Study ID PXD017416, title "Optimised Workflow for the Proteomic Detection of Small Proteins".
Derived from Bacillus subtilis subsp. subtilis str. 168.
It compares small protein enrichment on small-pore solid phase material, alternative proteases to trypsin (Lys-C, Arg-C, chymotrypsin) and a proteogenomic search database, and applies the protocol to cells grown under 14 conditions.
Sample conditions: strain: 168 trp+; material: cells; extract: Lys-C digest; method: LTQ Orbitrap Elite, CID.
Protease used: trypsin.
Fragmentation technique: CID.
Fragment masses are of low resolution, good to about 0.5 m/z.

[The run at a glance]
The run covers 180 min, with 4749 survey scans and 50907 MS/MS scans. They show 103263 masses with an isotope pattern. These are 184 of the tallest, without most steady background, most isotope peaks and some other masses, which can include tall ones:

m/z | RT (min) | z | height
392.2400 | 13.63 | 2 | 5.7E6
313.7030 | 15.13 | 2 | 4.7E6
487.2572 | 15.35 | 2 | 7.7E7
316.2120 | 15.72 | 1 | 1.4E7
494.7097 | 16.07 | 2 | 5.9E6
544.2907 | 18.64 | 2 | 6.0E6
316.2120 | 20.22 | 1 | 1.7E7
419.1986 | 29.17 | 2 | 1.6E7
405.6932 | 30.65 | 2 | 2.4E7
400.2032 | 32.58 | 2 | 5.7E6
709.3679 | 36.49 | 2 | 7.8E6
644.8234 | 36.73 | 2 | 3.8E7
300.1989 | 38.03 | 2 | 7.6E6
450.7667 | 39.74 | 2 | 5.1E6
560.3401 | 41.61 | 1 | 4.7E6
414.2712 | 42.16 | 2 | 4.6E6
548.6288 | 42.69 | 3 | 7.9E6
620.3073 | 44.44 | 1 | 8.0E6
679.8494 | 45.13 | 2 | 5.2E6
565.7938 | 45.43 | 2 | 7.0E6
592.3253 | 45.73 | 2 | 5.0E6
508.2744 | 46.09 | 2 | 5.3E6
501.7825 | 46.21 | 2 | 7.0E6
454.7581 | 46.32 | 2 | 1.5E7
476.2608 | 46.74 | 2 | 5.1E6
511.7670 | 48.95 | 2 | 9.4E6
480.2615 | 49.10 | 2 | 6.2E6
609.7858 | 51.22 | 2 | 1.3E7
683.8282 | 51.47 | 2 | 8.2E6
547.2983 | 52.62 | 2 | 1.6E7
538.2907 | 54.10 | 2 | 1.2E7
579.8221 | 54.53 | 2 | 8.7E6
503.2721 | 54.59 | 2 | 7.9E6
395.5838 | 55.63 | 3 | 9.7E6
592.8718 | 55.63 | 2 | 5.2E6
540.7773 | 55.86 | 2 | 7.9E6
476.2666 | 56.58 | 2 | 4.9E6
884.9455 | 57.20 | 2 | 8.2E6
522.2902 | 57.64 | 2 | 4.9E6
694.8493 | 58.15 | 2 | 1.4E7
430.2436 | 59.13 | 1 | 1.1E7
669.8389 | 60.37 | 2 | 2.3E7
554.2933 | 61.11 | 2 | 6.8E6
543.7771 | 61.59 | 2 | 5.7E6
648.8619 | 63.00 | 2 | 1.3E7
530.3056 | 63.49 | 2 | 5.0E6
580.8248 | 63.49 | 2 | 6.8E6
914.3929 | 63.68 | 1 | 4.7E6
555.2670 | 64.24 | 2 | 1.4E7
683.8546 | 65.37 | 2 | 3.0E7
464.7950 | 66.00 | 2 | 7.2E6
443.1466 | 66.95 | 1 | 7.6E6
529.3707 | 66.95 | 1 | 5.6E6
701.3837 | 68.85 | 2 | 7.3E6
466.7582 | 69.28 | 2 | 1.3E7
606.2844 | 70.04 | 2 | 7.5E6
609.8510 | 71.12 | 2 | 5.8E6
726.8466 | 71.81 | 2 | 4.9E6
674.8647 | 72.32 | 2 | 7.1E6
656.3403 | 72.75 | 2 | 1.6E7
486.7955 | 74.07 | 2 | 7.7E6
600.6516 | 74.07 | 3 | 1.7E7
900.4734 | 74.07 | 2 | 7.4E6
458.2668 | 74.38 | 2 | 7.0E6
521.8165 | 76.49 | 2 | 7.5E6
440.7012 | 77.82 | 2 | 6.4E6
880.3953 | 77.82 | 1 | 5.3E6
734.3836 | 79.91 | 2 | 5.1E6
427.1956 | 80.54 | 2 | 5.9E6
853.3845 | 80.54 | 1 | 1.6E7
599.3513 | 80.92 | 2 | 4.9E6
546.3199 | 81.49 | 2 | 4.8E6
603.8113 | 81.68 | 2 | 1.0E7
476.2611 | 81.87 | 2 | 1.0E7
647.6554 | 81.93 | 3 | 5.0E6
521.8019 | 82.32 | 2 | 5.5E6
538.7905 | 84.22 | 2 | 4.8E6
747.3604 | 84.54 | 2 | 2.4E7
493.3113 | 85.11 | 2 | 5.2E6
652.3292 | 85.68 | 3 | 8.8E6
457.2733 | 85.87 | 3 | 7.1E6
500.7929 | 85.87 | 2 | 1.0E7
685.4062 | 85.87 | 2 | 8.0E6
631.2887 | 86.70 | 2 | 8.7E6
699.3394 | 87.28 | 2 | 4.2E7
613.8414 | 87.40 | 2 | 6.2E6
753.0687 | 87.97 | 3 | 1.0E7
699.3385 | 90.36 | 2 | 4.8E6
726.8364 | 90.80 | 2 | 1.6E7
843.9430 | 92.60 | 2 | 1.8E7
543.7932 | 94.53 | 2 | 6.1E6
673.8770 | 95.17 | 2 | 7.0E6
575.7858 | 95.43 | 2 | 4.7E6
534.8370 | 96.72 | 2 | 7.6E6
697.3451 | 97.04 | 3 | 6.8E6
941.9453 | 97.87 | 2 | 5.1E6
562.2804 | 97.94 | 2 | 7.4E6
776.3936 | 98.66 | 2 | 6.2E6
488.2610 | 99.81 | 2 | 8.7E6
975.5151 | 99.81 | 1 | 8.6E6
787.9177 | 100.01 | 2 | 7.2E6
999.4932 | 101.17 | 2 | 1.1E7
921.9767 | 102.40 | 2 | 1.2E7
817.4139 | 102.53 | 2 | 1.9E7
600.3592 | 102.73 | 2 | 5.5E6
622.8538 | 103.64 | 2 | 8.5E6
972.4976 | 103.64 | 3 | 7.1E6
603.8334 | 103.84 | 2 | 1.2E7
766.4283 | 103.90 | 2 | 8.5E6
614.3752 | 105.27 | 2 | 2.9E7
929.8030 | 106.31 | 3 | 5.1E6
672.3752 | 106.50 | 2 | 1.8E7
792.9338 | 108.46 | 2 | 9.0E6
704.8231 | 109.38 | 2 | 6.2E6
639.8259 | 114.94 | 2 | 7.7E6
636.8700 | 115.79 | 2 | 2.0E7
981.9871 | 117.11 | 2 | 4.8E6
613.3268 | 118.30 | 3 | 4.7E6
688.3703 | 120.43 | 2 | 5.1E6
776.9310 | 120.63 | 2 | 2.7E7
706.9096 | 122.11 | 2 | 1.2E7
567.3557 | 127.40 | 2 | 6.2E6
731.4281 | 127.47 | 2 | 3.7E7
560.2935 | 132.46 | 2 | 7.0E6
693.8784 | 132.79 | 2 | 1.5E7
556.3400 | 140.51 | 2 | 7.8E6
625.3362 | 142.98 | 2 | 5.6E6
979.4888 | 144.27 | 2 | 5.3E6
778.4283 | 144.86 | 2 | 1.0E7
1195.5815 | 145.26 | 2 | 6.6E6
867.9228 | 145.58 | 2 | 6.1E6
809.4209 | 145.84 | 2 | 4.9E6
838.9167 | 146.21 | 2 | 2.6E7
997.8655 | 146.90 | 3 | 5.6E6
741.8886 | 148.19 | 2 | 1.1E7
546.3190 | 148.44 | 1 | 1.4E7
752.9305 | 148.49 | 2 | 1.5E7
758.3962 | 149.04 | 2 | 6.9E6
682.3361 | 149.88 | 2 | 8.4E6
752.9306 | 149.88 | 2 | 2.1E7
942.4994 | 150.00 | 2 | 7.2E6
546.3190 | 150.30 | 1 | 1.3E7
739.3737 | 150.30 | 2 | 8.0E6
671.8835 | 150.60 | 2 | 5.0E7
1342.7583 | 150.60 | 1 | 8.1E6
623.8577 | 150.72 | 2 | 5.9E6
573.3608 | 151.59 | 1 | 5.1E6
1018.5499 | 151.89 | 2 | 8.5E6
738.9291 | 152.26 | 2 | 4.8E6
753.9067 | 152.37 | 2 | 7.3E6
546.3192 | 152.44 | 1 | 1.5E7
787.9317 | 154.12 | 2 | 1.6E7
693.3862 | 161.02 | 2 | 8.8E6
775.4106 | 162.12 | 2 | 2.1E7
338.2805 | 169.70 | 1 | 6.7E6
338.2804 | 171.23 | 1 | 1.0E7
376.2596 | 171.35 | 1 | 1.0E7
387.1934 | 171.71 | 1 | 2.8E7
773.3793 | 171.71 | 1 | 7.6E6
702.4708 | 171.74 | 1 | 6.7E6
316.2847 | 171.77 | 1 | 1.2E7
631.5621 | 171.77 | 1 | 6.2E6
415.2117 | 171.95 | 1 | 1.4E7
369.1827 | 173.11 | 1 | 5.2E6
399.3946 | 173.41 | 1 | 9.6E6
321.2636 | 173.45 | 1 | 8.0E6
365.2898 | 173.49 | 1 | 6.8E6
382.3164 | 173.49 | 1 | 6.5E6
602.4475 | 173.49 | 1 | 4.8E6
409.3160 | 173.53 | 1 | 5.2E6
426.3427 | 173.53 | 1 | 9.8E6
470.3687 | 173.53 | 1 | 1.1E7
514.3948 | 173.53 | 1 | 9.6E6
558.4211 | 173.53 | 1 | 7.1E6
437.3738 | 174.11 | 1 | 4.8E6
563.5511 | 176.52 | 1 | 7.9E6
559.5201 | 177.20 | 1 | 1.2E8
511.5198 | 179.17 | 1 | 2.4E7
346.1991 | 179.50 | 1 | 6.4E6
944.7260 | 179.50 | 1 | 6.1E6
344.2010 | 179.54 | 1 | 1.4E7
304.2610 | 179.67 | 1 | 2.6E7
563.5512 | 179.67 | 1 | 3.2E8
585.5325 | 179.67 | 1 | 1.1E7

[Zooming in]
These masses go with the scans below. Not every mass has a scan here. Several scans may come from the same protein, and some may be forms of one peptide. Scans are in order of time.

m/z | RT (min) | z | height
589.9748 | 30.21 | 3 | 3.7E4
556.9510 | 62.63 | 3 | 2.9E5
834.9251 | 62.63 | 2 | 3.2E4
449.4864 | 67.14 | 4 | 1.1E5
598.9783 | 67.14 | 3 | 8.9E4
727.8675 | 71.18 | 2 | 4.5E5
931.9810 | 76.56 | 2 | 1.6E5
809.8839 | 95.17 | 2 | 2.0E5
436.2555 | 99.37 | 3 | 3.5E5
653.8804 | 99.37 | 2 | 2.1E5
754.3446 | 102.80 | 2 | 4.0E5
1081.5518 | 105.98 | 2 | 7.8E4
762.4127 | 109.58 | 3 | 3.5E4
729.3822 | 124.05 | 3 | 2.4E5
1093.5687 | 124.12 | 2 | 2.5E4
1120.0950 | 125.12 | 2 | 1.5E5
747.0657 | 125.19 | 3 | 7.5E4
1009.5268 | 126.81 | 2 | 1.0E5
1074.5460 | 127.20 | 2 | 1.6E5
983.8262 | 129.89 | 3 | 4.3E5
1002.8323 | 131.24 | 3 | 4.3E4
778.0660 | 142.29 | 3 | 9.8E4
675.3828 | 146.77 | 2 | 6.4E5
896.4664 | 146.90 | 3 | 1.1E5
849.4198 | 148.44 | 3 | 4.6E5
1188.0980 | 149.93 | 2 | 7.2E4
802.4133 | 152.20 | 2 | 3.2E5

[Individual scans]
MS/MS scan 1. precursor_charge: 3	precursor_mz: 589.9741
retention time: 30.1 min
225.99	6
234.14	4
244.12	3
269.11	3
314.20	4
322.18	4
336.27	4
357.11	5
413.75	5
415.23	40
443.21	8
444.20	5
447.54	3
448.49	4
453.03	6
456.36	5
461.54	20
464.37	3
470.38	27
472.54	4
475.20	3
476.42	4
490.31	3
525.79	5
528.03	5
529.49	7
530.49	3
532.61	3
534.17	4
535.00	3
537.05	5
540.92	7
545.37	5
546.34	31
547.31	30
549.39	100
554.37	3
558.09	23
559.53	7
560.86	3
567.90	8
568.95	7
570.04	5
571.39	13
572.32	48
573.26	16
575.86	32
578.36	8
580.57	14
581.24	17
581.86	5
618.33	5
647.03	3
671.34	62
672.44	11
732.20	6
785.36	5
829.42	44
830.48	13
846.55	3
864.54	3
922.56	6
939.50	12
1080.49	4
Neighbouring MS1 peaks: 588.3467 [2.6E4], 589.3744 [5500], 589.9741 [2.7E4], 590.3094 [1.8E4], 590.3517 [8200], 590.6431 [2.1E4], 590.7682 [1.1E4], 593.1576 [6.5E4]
Top candidate: TDRNALPK(carb)PNAAQSGGK
Confidence: 90%
Source protein: Surfactin synthase subunit 2 (srfAB, Q04747)
Fragment matches: 547.31: y6, 618.33: y7, 829.42: y9, 415.23: y9^2, 549.39: y11^2, 671.34: b6, 939.50: b8, 470.38: b8^2, 575.86: b10^2, 647.03: b12^2, 461.54: b8-H2O^2, 672.44: b6 isotope, 830.48: y9 isotope

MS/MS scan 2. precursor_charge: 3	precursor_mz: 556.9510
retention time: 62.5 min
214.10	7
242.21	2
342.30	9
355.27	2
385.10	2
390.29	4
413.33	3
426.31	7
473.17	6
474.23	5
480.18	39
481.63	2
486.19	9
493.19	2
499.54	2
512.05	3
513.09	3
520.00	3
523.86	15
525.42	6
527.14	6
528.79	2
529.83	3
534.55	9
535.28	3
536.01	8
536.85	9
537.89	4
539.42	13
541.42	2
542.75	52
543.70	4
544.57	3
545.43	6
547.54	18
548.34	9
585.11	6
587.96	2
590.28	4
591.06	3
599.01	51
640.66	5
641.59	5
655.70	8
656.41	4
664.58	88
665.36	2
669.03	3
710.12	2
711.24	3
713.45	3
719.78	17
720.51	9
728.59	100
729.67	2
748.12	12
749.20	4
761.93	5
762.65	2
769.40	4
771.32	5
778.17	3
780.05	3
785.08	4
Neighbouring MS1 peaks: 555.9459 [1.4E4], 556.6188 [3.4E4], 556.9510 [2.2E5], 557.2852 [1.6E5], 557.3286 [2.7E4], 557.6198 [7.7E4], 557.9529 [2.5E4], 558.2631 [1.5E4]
Top candidate: (carb)-GIQMASRLNQHGWK
Confidence: 85%
Source protein: Surfactin synthase subunit 2 (srfAB, Q04747) (or a close relative)
Fragment matches: 390.29: y3, 599.01: y10^2, 664.58: y11^2, 728.59: y12^2, 486.19: y12^3, 523.86: y13^3, 214.10: b2, 342.30: b3, 473.17: b4

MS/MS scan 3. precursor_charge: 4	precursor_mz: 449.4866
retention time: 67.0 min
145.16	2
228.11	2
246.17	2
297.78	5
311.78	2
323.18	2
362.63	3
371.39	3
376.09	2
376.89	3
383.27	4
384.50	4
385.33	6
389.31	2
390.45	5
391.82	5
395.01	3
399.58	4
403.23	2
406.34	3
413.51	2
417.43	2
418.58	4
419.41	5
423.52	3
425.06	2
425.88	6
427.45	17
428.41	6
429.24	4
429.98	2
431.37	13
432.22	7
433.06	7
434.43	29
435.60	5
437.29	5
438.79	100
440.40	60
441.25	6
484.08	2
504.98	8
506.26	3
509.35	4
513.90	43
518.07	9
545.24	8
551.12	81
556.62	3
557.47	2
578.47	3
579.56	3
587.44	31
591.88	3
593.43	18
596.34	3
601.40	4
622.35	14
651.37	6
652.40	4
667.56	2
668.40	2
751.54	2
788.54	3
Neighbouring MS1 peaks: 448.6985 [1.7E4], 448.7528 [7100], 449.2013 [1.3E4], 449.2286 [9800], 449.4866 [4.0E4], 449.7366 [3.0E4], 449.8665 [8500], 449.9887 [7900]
Top candidate: (carb)-TVHQLFEETVQRHK
Confidence: 80%
Source protein: Surfactin synthase subunit 2 (srfAB, Q04747), if the peptide is right
Fragment matches: 440.40: y3, 513.90: y8^2, 587.44: y9^2, 518.07: y12^3, 551.12: y13^3, 145.16: b1, 509.35: b4, 622.35: b5, 504.98: y8-H2O^2 or b12^3, 441.25: y3 isotope

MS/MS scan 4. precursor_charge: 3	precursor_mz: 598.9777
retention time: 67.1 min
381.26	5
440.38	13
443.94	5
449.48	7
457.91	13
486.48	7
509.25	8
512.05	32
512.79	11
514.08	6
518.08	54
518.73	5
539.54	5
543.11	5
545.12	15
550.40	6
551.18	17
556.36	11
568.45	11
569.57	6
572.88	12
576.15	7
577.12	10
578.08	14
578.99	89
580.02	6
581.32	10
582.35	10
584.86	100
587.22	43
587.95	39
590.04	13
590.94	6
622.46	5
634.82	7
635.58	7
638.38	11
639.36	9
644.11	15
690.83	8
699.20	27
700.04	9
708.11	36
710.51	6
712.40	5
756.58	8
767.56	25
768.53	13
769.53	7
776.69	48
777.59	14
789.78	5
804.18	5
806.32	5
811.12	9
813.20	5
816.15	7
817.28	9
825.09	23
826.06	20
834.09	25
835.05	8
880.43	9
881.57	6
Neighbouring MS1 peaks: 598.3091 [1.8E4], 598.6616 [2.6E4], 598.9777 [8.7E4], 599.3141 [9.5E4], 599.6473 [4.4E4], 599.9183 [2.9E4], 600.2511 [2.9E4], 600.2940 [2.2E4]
Top candidate: (carb)-TVHQLFEETVQRHK
Confidence: 80%
Source protein: Surfactin synthase subunit 2 (srfAB, Q04747), if the peptide is right
Fragment matches: 568.45: y4, 587.22: y9^2, 644.11: y10^2, 708.11: y11^2, 776.69: y12^2, 518.08: y12^3, 381.26: b3, 509.25: b4, 622.46: b5, 756.58: b12^2, 825.09: b13^2, 440.38: y3 or y7-H2O^2, 551.18: y13^3 or y4-NH3, 880.43: b7-H2O or y7-NH3

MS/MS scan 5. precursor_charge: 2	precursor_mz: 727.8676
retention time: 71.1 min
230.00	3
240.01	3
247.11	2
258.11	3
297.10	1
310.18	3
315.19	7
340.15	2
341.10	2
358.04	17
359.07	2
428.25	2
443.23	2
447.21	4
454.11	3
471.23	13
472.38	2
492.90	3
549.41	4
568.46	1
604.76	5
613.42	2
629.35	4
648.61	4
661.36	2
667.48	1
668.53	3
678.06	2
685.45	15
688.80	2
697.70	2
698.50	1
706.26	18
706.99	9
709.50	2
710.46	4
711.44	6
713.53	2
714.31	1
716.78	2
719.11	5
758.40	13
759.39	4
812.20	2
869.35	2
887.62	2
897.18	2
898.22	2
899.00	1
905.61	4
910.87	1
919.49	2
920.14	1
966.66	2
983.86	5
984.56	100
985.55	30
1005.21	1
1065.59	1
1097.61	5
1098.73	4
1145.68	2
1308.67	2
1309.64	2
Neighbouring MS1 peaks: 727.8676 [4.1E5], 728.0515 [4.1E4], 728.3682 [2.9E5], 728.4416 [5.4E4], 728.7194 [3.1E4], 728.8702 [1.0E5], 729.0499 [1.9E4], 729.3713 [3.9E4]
Top candidate: (carb)-GEQLPEPTLHYK
Confidence: 85%
Source protein: Surfactin synthase subunit 2 (srfAB, Q04747)
Fragment matches: 310.18: y2, 447.21: y3, 661.36: y5, 758.40: y6, 984.56: y8, 492.90: y8^2, 1097.61: y9, 549.41: y9^2, 678.06: y11^2, 230.00: b2, 358.04: b3, 471.23: b4, 1145.68: b10, 1308.67: b11, 869.35: y7-H2O, 341.10: b3-NH3, 454.11: b4-NH3, 359.07: b3 isotope, 472.38: b4 isotope, 759.39: y6 isotope, 985.55: y8 isotope, 1098.73: y9 isotope, 1309.64: b11 isotope

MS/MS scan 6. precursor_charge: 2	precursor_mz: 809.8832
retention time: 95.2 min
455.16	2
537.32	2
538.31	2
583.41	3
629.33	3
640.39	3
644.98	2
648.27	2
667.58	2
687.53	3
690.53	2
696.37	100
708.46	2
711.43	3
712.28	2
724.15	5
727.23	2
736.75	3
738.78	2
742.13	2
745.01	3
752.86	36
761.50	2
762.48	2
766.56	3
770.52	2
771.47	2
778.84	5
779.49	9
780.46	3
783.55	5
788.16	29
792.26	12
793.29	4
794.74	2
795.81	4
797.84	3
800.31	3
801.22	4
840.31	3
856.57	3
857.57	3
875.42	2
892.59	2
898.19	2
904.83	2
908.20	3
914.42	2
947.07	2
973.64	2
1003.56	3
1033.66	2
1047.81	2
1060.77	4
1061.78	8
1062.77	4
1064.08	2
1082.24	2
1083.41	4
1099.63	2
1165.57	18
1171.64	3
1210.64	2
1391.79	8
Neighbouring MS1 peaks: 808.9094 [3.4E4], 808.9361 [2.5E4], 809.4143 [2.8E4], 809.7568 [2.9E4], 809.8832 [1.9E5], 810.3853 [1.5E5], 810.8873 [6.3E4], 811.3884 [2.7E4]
Top candidate: (carb)-ALPEPDIEAGSGEYK
Confidence: 85%
Source protein: Surfactin synthase subunit 2 (srfAB, Q04747) (or a close relative)
Fragment matches: 583.41: y5, 640.39: y6, 711.43: y7, 1165.57: y11, 1391.79: y13, 696.37: y13^2, 752.86: y14^2, 779.49: b7, 761.50: b7-H2O, 780.46: b7 isotope

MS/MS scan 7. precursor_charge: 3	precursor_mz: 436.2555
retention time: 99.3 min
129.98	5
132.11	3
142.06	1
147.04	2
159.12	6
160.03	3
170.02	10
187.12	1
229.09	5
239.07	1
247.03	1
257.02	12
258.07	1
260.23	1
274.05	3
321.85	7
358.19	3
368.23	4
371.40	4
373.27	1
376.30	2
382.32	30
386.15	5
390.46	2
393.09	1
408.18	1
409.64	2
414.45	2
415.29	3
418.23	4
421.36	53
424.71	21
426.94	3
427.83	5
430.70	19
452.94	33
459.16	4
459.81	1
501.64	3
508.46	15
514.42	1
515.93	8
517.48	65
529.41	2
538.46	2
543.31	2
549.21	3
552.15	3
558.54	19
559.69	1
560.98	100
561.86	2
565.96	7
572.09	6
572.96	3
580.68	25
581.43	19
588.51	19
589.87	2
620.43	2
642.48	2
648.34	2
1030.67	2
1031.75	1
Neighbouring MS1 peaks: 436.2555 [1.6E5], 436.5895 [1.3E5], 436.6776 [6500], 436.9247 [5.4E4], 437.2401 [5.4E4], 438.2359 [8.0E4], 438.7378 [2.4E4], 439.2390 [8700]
Top candidate: WSEYVLRLLK
Confidence: 99%
Source protein: Surfactin synthase subunit 2 (srfAB, Q04747)
Fragment matches: 642.48: y5, 321.85: y5^2, 371.40: y6^2, 452.94: y7^2, 517.48: y8^2, 560.98: y9^2, 274.05: b2, 580.68: b9^2, 508.46: y8-H2O^2, 430.70: precursor-H2O^3

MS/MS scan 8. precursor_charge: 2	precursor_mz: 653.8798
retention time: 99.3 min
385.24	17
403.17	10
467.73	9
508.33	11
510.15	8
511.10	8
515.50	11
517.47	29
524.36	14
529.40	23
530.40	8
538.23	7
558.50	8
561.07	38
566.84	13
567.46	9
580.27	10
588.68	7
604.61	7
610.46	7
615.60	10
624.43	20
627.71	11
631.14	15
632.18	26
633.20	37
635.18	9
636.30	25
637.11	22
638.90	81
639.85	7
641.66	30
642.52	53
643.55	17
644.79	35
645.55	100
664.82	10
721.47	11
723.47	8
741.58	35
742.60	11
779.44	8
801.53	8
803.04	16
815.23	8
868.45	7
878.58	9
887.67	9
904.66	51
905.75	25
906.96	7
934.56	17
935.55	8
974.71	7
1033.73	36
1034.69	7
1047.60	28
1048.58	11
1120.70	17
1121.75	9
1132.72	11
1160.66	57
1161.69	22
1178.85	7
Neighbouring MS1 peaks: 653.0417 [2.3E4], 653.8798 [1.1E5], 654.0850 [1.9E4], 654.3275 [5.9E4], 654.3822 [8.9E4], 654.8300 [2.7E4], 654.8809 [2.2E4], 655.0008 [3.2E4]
Same neutral mass as scan 7, in a different charge state and at about the same time. Recurring here: that scan's y5, y8^2 and y9^2.
Top candidate: WSEYVLRLLK
Confidence: 99%
Source protein: Surfactin synthase subunit 2 (srfAB, Q04747)
Fragment matches: 529.40: y4, 642.52: y5, 741.58: y6, 904.66: y7, 1033.73: y8, 517.47: y8^2, 1120.70: y9, 561.07: y9^2, 403.17: b3, 934.56: b7, 1047.60: b8, 524.36: b8^2, 1160.66: b9, 385.24: b3-H2O, 538.23: a4, 1132.72: a9, 644.79: precursor-H2O^2, 530.40: y4 isotope, 643.55: y5 isotope, 742.60: y6 isotope, 905.75: y7 isotope, 935.55: b7 isotope, 1034.69: y8 isotope, 1048.58: b8 isotope, 1121.75: y9 isotope, 1161.69: b9 isotope

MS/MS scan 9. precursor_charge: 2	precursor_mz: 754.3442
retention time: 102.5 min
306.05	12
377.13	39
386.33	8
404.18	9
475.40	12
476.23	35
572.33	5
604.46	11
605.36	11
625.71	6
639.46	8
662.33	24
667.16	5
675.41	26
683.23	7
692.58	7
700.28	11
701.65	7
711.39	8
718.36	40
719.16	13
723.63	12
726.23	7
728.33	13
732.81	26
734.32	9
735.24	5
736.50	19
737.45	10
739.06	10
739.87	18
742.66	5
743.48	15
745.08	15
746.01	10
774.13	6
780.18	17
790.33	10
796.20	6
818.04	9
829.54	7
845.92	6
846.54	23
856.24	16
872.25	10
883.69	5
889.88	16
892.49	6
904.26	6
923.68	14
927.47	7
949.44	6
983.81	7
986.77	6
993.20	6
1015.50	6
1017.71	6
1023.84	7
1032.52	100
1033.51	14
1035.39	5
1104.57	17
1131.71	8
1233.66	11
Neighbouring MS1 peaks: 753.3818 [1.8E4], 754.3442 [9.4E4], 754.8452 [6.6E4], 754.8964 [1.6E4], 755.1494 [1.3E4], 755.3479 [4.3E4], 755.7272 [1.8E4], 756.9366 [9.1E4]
Top candidate: (carb)-DFAVWQNEAEQK
Confidence: 90%
Source protein: Surfactin synthase subunit 2 (srfAB, Q04747)
Fragment matches: 404.18: y3, 475.40: y4, 604.46: y5, 718.36: y6, 846.54: y7, 1032.52: y8, 1131.71: y9, 675.41: y11^2, 306.05: b2, 377.13: b3, 476.23: b4, 662.33: b5, 790.33: b6, 904.26: b7, 1104.57: b9, 1233.66: b10, 386.33: y3-H2O, 700.28: y6-H2O, 829.54: y7-NH3, 719.16: y6 isotope

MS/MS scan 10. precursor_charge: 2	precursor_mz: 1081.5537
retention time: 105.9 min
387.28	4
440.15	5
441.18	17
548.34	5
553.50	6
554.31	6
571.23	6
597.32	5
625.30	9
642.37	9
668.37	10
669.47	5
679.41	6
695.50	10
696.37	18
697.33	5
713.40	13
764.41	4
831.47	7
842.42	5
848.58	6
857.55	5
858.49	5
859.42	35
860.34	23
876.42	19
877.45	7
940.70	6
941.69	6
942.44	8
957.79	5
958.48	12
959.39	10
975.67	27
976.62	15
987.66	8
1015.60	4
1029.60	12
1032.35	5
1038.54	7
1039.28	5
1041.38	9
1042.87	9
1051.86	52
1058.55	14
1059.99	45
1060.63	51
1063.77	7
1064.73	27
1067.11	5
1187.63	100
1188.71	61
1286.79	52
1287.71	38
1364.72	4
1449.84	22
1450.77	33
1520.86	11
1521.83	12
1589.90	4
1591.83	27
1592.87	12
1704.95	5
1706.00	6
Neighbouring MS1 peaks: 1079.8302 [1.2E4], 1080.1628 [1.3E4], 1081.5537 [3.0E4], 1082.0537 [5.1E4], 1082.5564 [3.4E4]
Top candidate: no peptide assigned

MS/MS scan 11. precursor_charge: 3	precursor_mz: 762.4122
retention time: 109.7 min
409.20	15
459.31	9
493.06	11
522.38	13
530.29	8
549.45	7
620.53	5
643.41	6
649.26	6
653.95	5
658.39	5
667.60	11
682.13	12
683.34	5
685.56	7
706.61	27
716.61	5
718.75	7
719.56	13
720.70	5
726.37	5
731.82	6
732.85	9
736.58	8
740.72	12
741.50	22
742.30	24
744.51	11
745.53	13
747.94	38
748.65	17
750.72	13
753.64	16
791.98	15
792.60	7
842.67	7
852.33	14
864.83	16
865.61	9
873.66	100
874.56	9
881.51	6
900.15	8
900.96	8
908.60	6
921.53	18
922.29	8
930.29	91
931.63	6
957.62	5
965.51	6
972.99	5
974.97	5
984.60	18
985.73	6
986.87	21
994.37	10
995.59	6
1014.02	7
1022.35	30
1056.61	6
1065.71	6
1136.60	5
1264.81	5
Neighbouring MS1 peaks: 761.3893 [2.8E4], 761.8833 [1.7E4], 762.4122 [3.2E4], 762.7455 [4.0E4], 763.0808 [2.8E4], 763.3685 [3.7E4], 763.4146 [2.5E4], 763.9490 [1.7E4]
Against scan 5, the neutral mass is about 830.49 Da heavier. The peaks in common include that scan's y8, y8^2 and y9^2.
Top candidate: ELALLYK(carb)GEQLPEPTLHYK
Confidence: 90%
Source protein: Surfactin synthase subunit 2 (srfAB, Q04747)
Fragment matches: 984.60: y8, 493.06: y8^2, 549.45: y9^2, 706.61: y12^2, 791.98: y13^2, 873.66: y14^2, 930.29: y15^2, 986.87: y16^2, 1022.35: y17^2, 719.56: y18^3, 931.63: b8, 643.41: y5-H2O, 409.20: b4-H2O or y10^3, 985.73: y8 isotope

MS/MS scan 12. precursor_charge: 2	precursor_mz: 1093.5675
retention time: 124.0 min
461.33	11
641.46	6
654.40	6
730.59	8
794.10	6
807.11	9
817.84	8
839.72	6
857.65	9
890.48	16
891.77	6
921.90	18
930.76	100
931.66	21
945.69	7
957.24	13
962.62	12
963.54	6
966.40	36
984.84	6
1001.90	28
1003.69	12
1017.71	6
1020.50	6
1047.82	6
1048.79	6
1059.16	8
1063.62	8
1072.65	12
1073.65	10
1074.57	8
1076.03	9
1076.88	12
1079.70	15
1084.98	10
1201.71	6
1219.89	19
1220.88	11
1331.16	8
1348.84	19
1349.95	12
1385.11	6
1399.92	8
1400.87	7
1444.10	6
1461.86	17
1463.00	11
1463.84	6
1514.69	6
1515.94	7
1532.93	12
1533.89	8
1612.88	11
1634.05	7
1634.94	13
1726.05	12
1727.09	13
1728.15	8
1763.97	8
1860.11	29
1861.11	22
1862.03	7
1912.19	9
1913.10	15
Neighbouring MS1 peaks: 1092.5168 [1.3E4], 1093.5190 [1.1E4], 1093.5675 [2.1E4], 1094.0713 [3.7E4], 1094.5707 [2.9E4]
Top candidate: ALAAPETALEESLC(cam)RIWQK
Confidence: 99%
Source protein: Surfactin synthase subunit 2 (srfAB, Q04747)
Fragment matches: 461.33: y3, 730.59: y5, 890.48: y6, 1003.69: y7, 1219.89: y9, 1348.84: y10, 1461.86: y11, 1532.93: y12, 1634.05: y13, 817.84: y13^2, 1860.11: y15, 930.76: y15^2, 966.40: y16^2, 1001.90: y17^2, 654.40: b7, 1612.88: b15, 807.11: b15^2, 1726.05: b16, 1912.19: b17, 1072.65: y8-H2O, 1201.71: y9-H2O, 1515.94: y12-NH3, 1913.10: y16-H2O, 1084.98: precursor-H2O^2, 1220.88: y9 isotope, 1349.95: y10 isotope, 1463.00: y11 isotope, 1533.89: y12 isotope, 1727.09: b16 isotope, 1861.11: y15 isotope

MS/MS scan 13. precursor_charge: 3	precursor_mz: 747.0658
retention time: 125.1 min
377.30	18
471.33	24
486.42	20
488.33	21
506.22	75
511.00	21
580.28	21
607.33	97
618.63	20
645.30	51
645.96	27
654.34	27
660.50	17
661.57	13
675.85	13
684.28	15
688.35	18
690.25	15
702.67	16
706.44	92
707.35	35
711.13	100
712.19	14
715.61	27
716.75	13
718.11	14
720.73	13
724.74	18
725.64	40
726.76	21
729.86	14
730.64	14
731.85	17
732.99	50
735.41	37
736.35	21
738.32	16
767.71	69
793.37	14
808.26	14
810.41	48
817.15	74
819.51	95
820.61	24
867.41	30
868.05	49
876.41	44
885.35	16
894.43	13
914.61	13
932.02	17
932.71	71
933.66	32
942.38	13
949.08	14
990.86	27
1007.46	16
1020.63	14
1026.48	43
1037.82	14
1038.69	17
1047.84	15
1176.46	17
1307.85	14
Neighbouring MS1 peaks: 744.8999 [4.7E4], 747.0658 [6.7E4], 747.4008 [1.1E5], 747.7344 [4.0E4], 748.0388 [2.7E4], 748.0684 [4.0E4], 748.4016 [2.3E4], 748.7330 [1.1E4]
Top candidate: AVADNPNQPLSSLLLVTETEK
Confidence: 99%
Source protein: Surfactin synthase subunit 2 (srfAB, Q04747)
Fragment matches: 377.30: y3, 506.22: y4, 607.33: y5, 706.44: y6, 819.51: y7, 932.71: y8, 715.61: y13^2, 885.35: y16^2, 942.38: y17^2, 471.33: b5, 810.41: b8, 1020.63: b10, 511.00: b10^2, 1307.85: b13, 711.13: b14^2, 767.71: b15^2, 817.15: b16^2, 867.41: b17^2, 932.02: b18^2, 488.33: y4-H2O, 914.61: y8-H2O, 793.37: b8-NH3, 645.30: b13-H2O^2, 654.34: b13^2 or a7, 707.35: y6 isotope, 820.61: y7 isotope, 933.66: y8 isotope

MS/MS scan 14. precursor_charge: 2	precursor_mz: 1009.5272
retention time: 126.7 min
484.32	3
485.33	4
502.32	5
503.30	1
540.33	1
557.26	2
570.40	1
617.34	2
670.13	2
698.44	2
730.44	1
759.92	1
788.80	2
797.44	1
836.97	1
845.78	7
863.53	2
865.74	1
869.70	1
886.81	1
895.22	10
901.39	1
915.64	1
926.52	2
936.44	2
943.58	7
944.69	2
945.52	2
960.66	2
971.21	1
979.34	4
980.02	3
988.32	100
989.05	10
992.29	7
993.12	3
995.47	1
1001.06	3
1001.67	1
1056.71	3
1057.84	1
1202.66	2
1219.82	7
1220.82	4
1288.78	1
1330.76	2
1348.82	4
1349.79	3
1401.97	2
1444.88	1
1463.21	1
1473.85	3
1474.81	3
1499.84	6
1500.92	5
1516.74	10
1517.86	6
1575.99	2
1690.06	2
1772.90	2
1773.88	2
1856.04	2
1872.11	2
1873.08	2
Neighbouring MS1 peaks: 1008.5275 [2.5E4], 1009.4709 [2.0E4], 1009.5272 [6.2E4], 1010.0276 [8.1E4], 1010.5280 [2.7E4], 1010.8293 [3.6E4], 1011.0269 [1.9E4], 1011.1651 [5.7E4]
Top candidate: (carb)-WVNGGIEYIGRIDQQVK
Confidence: 90%
Source protein: Surfactin synthase subunit 2 (srfAB, Q04747)
Fragment matches: 502.32: y4, 617.34: y5, 730.44: y6, 943.58: y8, 1056.71: y9, 1219.82: y10, 1348.82: y11, 1690.06: y15, 845.78: y15^2, 895.22: y16^2, 1516.74: b13, 1772.90: b15, 484.32: y4-H2O, 485.33: y4-NH3, 1330.76: y11-H2O, 1499.84: b13-NH3, 503.30: y4 isotope, 944.69: y8 isotope, 1057.84: y9 isotope, 1220.82: y10 isotope, 1349.79: y11 isotope, 1517.86: b13 isotope, 1773.88: b15 isotope

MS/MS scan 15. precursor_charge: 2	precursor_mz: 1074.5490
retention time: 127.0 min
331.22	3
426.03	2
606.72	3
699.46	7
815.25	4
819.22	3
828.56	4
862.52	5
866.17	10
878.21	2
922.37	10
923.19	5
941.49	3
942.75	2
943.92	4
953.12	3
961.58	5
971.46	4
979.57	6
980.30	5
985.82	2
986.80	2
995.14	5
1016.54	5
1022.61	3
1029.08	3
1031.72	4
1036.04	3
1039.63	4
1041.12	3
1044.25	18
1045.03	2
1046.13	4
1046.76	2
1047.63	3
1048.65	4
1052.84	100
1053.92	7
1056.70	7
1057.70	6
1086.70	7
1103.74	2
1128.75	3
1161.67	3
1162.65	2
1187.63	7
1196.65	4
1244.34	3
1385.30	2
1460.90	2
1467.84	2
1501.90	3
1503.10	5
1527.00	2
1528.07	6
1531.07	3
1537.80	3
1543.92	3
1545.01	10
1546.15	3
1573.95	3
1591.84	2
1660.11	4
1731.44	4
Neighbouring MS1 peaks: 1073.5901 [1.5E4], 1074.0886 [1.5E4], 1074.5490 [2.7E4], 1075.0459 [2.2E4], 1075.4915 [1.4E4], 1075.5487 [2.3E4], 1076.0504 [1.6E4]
Top candidate: (carb)-GGNTAIAAYVTPETADIEALK
Confidence: 40%
Source protein: Surfactin synthase subunit 2 (srfAB, Q04747), if the peptide is right
Fragment matches: 331.22: y3, 1086.70: y10, 1187.63: y11, 1591.84: y15, 699.46: b8, 862.52: b9, 961.58: b10, 1460.90: b15, 1573.95: y15-H2O

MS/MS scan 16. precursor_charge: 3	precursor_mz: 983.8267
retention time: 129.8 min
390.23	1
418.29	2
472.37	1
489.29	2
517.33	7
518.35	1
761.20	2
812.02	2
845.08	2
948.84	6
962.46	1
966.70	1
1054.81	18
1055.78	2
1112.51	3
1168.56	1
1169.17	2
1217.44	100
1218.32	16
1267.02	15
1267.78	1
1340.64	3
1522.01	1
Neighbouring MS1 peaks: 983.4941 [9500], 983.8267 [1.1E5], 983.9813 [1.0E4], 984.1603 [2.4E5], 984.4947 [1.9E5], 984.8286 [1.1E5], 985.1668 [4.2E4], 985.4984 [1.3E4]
Top candidate: AGAAFVPIDPDYPDQRIEYILQDSGAK
Confidence: 90%
Source protein: Surfactin synthase subunit 2 (srfAB, Q04747) (or a close relative)
Fragment matches: 761.20: y13^2, 948.84: y16^2, 1054.81: y18^2, 1112.51: y19^2, 1217.44: y21^2, 812.02: y21^3, 1267.02: y22^2, 1340.64: y23^2, 418.29: b5, 517.33: b6, 518.35: b6 isotope

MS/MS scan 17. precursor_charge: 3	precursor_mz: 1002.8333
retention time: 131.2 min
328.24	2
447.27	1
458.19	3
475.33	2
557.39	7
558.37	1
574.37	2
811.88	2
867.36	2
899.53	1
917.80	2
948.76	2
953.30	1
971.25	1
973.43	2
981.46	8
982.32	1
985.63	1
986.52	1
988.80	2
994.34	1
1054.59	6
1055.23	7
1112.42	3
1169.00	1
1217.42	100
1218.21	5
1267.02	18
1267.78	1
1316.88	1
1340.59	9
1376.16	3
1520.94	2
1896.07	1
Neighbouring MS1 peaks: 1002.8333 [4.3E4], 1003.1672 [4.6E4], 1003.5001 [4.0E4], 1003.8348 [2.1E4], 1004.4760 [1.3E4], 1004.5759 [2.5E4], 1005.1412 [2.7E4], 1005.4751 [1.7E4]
Top candidate: (cam)-AGAAFVPIDPDYPDQRIEYILQDSGAK
Confidence: 30%
Source protein: Surfactin synthase subunit 2 (srfAB, Q04747) (or a close relative), if the peptide is right
Fragment matches: 1520.94: y13, 867.36: y15^2, 1896.07: y16, 948.76: y16^2, 1054.59: y18^2, 1112.42: y19^2, 1217.42: y21^2, 1267.02: y22^2, 1340.59: y23^2, 1376.16: y24^2, 917.80: y24^3, 328.24: b4, 475.33: b5, 574.37: b6, 899.53: b9, 557.39: b6-NH3, 558.37: b6-NH3 isotope

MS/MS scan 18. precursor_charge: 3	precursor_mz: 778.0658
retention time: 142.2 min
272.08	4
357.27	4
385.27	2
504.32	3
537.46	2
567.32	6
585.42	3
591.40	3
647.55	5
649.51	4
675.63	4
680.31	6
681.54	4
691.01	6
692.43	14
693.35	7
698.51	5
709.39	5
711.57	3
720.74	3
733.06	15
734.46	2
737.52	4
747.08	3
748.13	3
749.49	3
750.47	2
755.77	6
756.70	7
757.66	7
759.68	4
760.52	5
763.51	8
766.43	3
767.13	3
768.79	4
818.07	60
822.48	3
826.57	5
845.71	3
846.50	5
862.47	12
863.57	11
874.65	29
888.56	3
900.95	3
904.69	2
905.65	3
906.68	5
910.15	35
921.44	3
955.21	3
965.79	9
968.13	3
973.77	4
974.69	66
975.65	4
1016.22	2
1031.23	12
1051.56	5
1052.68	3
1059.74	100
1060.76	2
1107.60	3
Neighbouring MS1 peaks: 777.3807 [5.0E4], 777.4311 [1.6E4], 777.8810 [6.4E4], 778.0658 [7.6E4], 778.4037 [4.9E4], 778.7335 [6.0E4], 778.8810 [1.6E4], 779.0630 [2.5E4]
Top candidate: TLGIEAIGIDDNFFDLGGHSLK
Confidence: 99%
Source protein: Surfactin synthase subunit 2 (srfAB, Q04747)
Fragment matches: 711.57: y7, 826.57: y8, 675.63: y12^2, 733.06: y13^2, 818.07: y15^2, 874.65: y16^2, 910.15: y17^2, 974.69: y18^2, 1031.23: y19^2, 1059.74: y20^2, 385.27: b4, 585.42: b6, 698.51: b7, 737.52: b8-H2O, 965.79: y18-H2O^2 or b10-H2O

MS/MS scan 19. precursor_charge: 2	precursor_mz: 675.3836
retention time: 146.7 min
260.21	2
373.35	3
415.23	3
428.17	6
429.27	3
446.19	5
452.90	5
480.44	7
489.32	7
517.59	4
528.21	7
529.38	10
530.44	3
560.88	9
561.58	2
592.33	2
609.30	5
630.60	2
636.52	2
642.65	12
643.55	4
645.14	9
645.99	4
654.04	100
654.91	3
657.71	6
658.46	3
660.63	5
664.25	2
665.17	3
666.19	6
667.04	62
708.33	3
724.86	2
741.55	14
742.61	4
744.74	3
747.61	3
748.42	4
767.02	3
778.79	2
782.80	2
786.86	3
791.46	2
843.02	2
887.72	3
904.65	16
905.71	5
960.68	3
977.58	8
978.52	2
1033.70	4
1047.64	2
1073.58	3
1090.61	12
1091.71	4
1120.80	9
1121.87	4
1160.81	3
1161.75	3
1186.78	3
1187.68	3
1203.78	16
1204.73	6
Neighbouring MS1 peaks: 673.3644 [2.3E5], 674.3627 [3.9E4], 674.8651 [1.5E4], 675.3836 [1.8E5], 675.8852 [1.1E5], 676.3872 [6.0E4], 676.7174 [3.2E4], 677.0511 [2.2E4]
Relative to scan 8, this peptide measures about 43.01 Da heavier. The peaks in common include that scan's y4, y5, y6, y7, y8, y9 and y9^2. Moved by the same mass: that scan's b3 to 446.19, b7 to 977.58, b8 to 1090.61, b9 to 1203.78.
Top candidate: (carb)-WSEYVLRLLK
Confidence: 90%
Source protein: Surfactin synthase subunit 2 (srfAB, Q04747)
Fragment matches: 260.21: y2, 373.35: y3, 529.38: y4, 642.65: y5, 741.55: y6, 904.65: y7, 452.90: y7^2, 1033.70: y8, 1120.80: y9, 560.88: y9^2, 446.19: b3, 609.30: b4, 708.33: b5, 977.58: b7, 1090.61: b8, 1203.78: b9, 887.72: y7-NH3, 428.17: b3-H2O, 1073.58: b8-NH3, 1186.78: b9-NH3, 530.44: y4 isotope, 643.55: y5 isotope, 742.61: y6 isotope, 905.71: y7 isotope, 978.52: b7 isotope, 1091.71: b8 isotope, 1121.87: y9 isotope, 1187.68: b9-NH3 isotope, 1204.73: b9 isotope

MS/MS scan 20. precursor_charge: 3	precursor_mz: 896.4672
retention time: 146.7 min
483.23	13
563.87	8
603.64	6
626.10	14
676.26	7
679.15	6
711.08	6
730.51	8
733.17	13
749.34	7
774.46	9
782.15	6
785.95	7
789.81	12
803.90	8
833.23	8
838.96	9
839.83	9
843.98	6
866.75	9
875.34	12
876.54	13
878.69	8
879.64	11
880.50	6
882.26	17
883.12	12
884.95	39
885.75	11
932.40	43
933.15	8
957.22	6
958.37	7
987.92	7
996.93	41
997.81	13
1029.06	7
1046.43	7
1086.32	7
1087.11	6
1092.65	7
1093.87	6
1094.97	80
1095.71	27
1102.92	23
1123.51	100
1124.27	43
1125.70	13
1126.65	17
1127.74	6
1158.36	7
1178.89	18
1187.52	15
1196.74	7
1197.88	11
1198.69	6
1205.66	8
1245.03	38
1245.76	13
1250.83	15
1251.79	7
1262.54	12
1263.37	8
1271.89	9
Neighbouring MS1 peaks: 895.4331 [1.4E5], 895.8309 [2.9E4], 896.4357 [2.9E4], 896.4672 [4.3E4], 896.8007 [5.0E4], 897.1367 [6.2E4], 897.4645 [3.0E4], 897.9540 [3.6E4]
Top candidate: QADQGPVEGEVILTPIQRWFFEK
Confidence: 99%
Source protein: Surfactin synthase subunit 2 (srfAB, Q04747) (or a close relative)
Fragment matches: 1250.83: y9, 626.10: y9^2, 733.17: y11^2, 789.81: y12^2, 838.96: y13^2, 932.40: y15^2, 996.93: y16^2, 1094.97: y18^2, 1123.51: y19^2, 1187.52: y20^2, 1245.03: y21^2, 882.26: b9, 1205.66: b12-H2O, 879.64: b17-H2O^2, 483.23: b5-NH3 or y11-H2O^3, 883.12: b9 isotope, 1251.79: y9 isotope

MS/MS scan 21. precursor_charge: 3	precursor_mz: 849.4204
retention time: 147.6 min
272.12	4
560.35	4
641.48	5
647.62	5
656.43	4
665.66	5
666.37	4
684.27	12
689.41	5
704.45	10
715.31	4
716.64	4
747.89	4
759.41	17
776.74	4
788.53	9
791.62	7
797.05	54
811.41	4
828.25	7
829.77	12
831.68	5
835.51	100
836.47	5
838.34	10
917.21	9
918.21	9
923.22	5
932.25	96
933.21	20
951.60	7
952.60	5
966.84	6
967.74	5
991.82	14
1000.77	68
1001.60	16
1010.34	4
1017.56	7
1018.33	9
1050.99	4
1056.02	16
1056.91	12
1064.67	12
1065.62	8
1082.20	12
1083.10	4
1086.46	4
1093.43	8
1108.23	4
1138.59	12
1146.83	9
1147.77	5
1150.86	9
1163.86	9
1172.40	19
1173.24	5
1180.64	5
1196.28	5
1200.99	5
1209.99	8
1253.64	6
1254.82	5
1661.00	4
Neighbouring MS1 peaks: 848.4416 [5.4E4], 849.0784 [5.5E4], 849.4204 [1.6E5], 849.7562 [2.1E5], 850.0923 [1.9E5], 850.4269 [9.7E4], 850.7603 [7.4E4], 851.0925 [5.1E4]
Top candidate: (carb)-DLFQHPTIEELTQYVERAEGK
Confidence: 80%
Source protein: Surfactin synthase subunit 2 (srfAB, Q04747) (or a close relative), if the peptide is right
Fragment matches: 560.35: y5, 689.41: y6, 788.53: y7, 951.60: y8, 1180.64: y10, 647.62: y11^2, 932.25: y16^2, 1000.77: y17^2, 1064.67: y18^2, 759.41: y19^3, 797.05: y20^3, 272.12: b2, 684.27: b5, 1253.64: b10, 1172.40: b19^2, 666.37: b5-H2O, 991.82: y17-H2O^2 or y17-NH3^2, 1056.02: y18-NH3^2 or y18-H2O^2, 952.60: y8 isotope, 1254.82: b10 isotope

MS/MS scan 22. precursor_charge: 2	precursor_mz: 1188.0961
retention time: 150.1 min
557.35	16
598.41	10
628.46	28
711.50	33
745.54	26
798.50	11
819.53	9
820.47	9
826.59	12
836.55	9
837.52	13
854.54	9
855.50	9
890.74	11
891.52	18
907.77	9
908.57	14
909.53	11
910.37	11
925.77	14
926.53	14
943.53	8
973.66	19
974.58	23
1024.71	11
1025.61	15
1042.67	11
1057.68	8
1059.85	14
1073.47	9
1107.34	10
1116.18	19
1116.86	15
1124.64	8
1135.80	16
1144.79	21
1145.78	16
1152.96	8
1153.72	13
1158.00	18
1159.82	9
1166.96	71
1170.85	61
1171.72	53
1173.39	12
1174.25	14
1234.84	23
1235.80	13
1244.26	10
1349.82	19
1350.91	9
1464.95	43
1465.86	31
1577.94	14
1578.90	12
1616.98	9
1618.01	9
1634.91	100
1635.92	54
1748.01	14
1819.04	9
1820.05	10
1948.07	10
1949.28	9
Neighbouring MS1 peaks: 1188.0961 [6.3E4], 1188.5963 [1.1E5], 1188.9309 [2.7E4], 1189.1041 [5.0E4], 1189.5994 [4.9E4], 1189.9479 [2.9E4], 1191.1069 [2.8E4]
Compared with scan 18, the neutral mass is about 43.00 Da heavier. The peaks in common include scan 18's y7, y8, y17^2, y18^2 and y20^2. Shifted by that mass: scan 18's b6 to 628.46.
Top candidate: (carb)-TLGIEAIGIDDNFFDLGGHSLK
Confidence: 85%
Source protein: Surfactin synthase subunit 2 (srfAB, Q04747)
Fragment matches: 598.41: y6, 711.50: y7, 826.59: y8, 973.66: y9, 1234.84: y11, 1349.82: y12, 1464.95: y13, 1577.94: y14, 1634.91: y15, 1748.01: y16, 1819.04: y17, 910.37: y17^2, 1948.07: y18, 974.58: y18^2, 1059.85: y20^2, 1116.18: y21^2, 557.35: b5, 628.46: b6, 798.50: b8, 1235.80: y11 isotope, 1350.91: y12 isotope, 1465.86: y13 isotope, 1578.90: y14 isotope, 1635.92: y15 isotope, 1820.05: y17 isotope

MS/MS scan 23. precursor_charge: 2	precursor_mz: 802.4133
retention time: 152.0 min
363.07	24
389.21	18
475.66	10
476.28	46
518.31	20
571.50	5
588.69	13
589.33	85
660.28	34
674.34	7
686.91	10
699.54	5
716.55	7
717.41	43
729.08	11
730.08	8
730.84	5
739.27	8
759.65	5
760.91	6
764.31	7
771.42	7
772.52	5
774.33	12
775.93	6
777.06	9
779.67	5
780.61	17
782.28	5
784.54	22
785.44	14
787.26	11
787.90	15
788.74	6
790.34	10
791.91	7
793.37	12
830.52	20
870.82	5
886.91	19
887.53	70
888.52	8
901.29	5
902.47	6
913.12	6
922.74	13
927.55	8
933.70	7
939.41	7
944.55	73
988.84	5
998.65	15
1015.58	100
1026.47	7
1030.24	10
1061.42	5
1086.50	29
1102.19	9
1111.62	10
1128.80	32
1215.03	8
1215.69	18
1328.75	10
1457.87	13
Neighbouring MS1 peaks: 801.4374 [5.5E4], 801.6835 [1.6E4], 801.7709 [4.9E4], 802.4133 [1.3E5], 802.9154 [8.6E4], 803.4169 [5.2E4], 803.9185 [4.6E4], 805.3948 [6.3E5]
Top candidate: (carb)-GMMLIANIQAELEK
Confidence: 90%
Source protein: Surfactin synthase subunit 2 (srfAB, Q04747)
Fragment matches: 389.21: y3, 518.31: y4, 717.41: y6, 830.52: y7, 944.55: y8, 1015.58: y9, 1128.80: y10, 686.91: y12^2, 363.07: b3, 476.28: b4, 660.28: b6, 774.33: b7, 887.53: b8, 1086.50: b10, 1215.69: b11, 1328.75: b12, 1457.87: b13, 699.54: y6-H2O, 927.55: y8-NH3, 1111.62: y10-NH3, 589.33: y5 or b5, 998.65: y9-NH3 or b9-NH3, 793.37: precursor-H2O^2, 888.52: b8 isotope

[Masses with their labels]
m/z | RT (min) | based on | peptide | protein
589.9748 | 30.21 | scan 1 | TDRNALPK(carb)PNAAQSGGK | srfAB
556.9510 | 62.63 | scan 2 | (carb)-GIQMASRLNQHGWK | srfAB (or a close relative)
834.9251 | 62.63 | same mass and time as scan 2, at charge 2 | (carb)-GIQMASRLNQHGWK | srfAB (or a close relative)
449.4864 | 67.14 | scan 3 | (carb)-TVHQLFEETVQRHK (uncertain) | srfAB, if the peptide is right
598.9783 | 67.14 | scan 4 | (carb)-TVHQLFEETVQRHK (uncertain) | srfAB, if the peptide is right
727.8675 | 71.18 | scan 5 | (carb)-GEQLPEPTLHYK | srfAB
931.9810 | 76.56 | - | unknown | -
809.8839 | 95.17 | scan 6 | (carb)-ALPEPDIEAGSGEYK | srfAB (or a close relative)
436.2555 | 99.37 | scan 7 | WSEYVLRLLK | srfAB
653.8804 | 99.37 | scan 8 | WSEYVLRLLK | srfAB
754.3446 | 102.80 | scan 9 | (carb)-DFAVWQNEAEQK | srfAB
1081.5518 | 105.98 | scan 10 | unknown | -
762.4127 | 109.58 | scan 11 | ELALLYK(carb)GEQLPEPTLHYK | srfAB
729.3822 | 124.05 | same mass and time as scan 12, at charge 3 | ALAAPETALEESLC(cam)RIWQK | srfAB
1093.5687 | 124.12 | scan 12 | ALAAPETALEESLC(cam)RIWQK | srfAB
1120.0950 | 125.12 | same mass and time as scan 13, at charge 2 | AVADNPNQPLSSLLLVTETEK | srfAB
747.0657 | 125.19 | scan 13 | AVADNPNQPLSSLLLVTETEK | srfAB
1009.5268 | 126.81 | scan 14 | (carb)-WVNGGIEYIGRIDQQVK | srfAB
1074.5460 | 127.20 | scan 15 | (carb)-GGNTAIAAYVTPETADIEALK (only a guess) | srfAB, if the peptide is right
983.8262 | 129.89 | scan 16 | AGAAFVPIDPDYPDQRIEYILQDSGAK | srfAB (or a close relative)
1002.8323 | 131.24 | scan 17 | (cam)-AGAAFVPIDPDYPDQRIEYILQDSGAK (only a guess) | srfAB (or a close relative), if the peptide is right
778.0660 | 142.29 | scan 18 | TLGIEAIGIDDNFFDLGGHSLK | srfAB
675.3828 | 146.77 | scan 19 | (carb)-WSEYVLRLLK | srfAB
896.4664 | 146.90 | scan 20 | QADQGPVEGEVILTPIQRWFFEK | srfAB (or a close relative)
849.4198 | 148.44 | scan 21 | (carb)-DLFQHPTIEELTQYVERAEGK (uncertain) | srfAB (or a close relative), if the peptide is right
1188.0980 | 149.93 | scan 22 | (carb)-TLGIEAIGIDDNFFDLGGHSLK | srfAB
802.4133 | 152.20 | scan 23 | (carb)-GMMLIANIQAELEK | srfAB

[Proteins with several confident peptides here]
- Scans 1, 2, 5, 6, 7, 8, 9, 11, 12, 13, 14, 16, 18, 19, 20, 22 and 23: 14 peptides of Surfactin synthase subunit 2 (srfAB, Q04747). These scans cover residues 1985-2056, 2236-2266, 2493-2523, 2614-2640, 2916-2932, 3019-3033, 3072-3085 and 3111-3133 of its 3583 residues. 4 of the peptides could also come from a close relative. Scans 3, 4, 15, 17 and 21 may belong here too.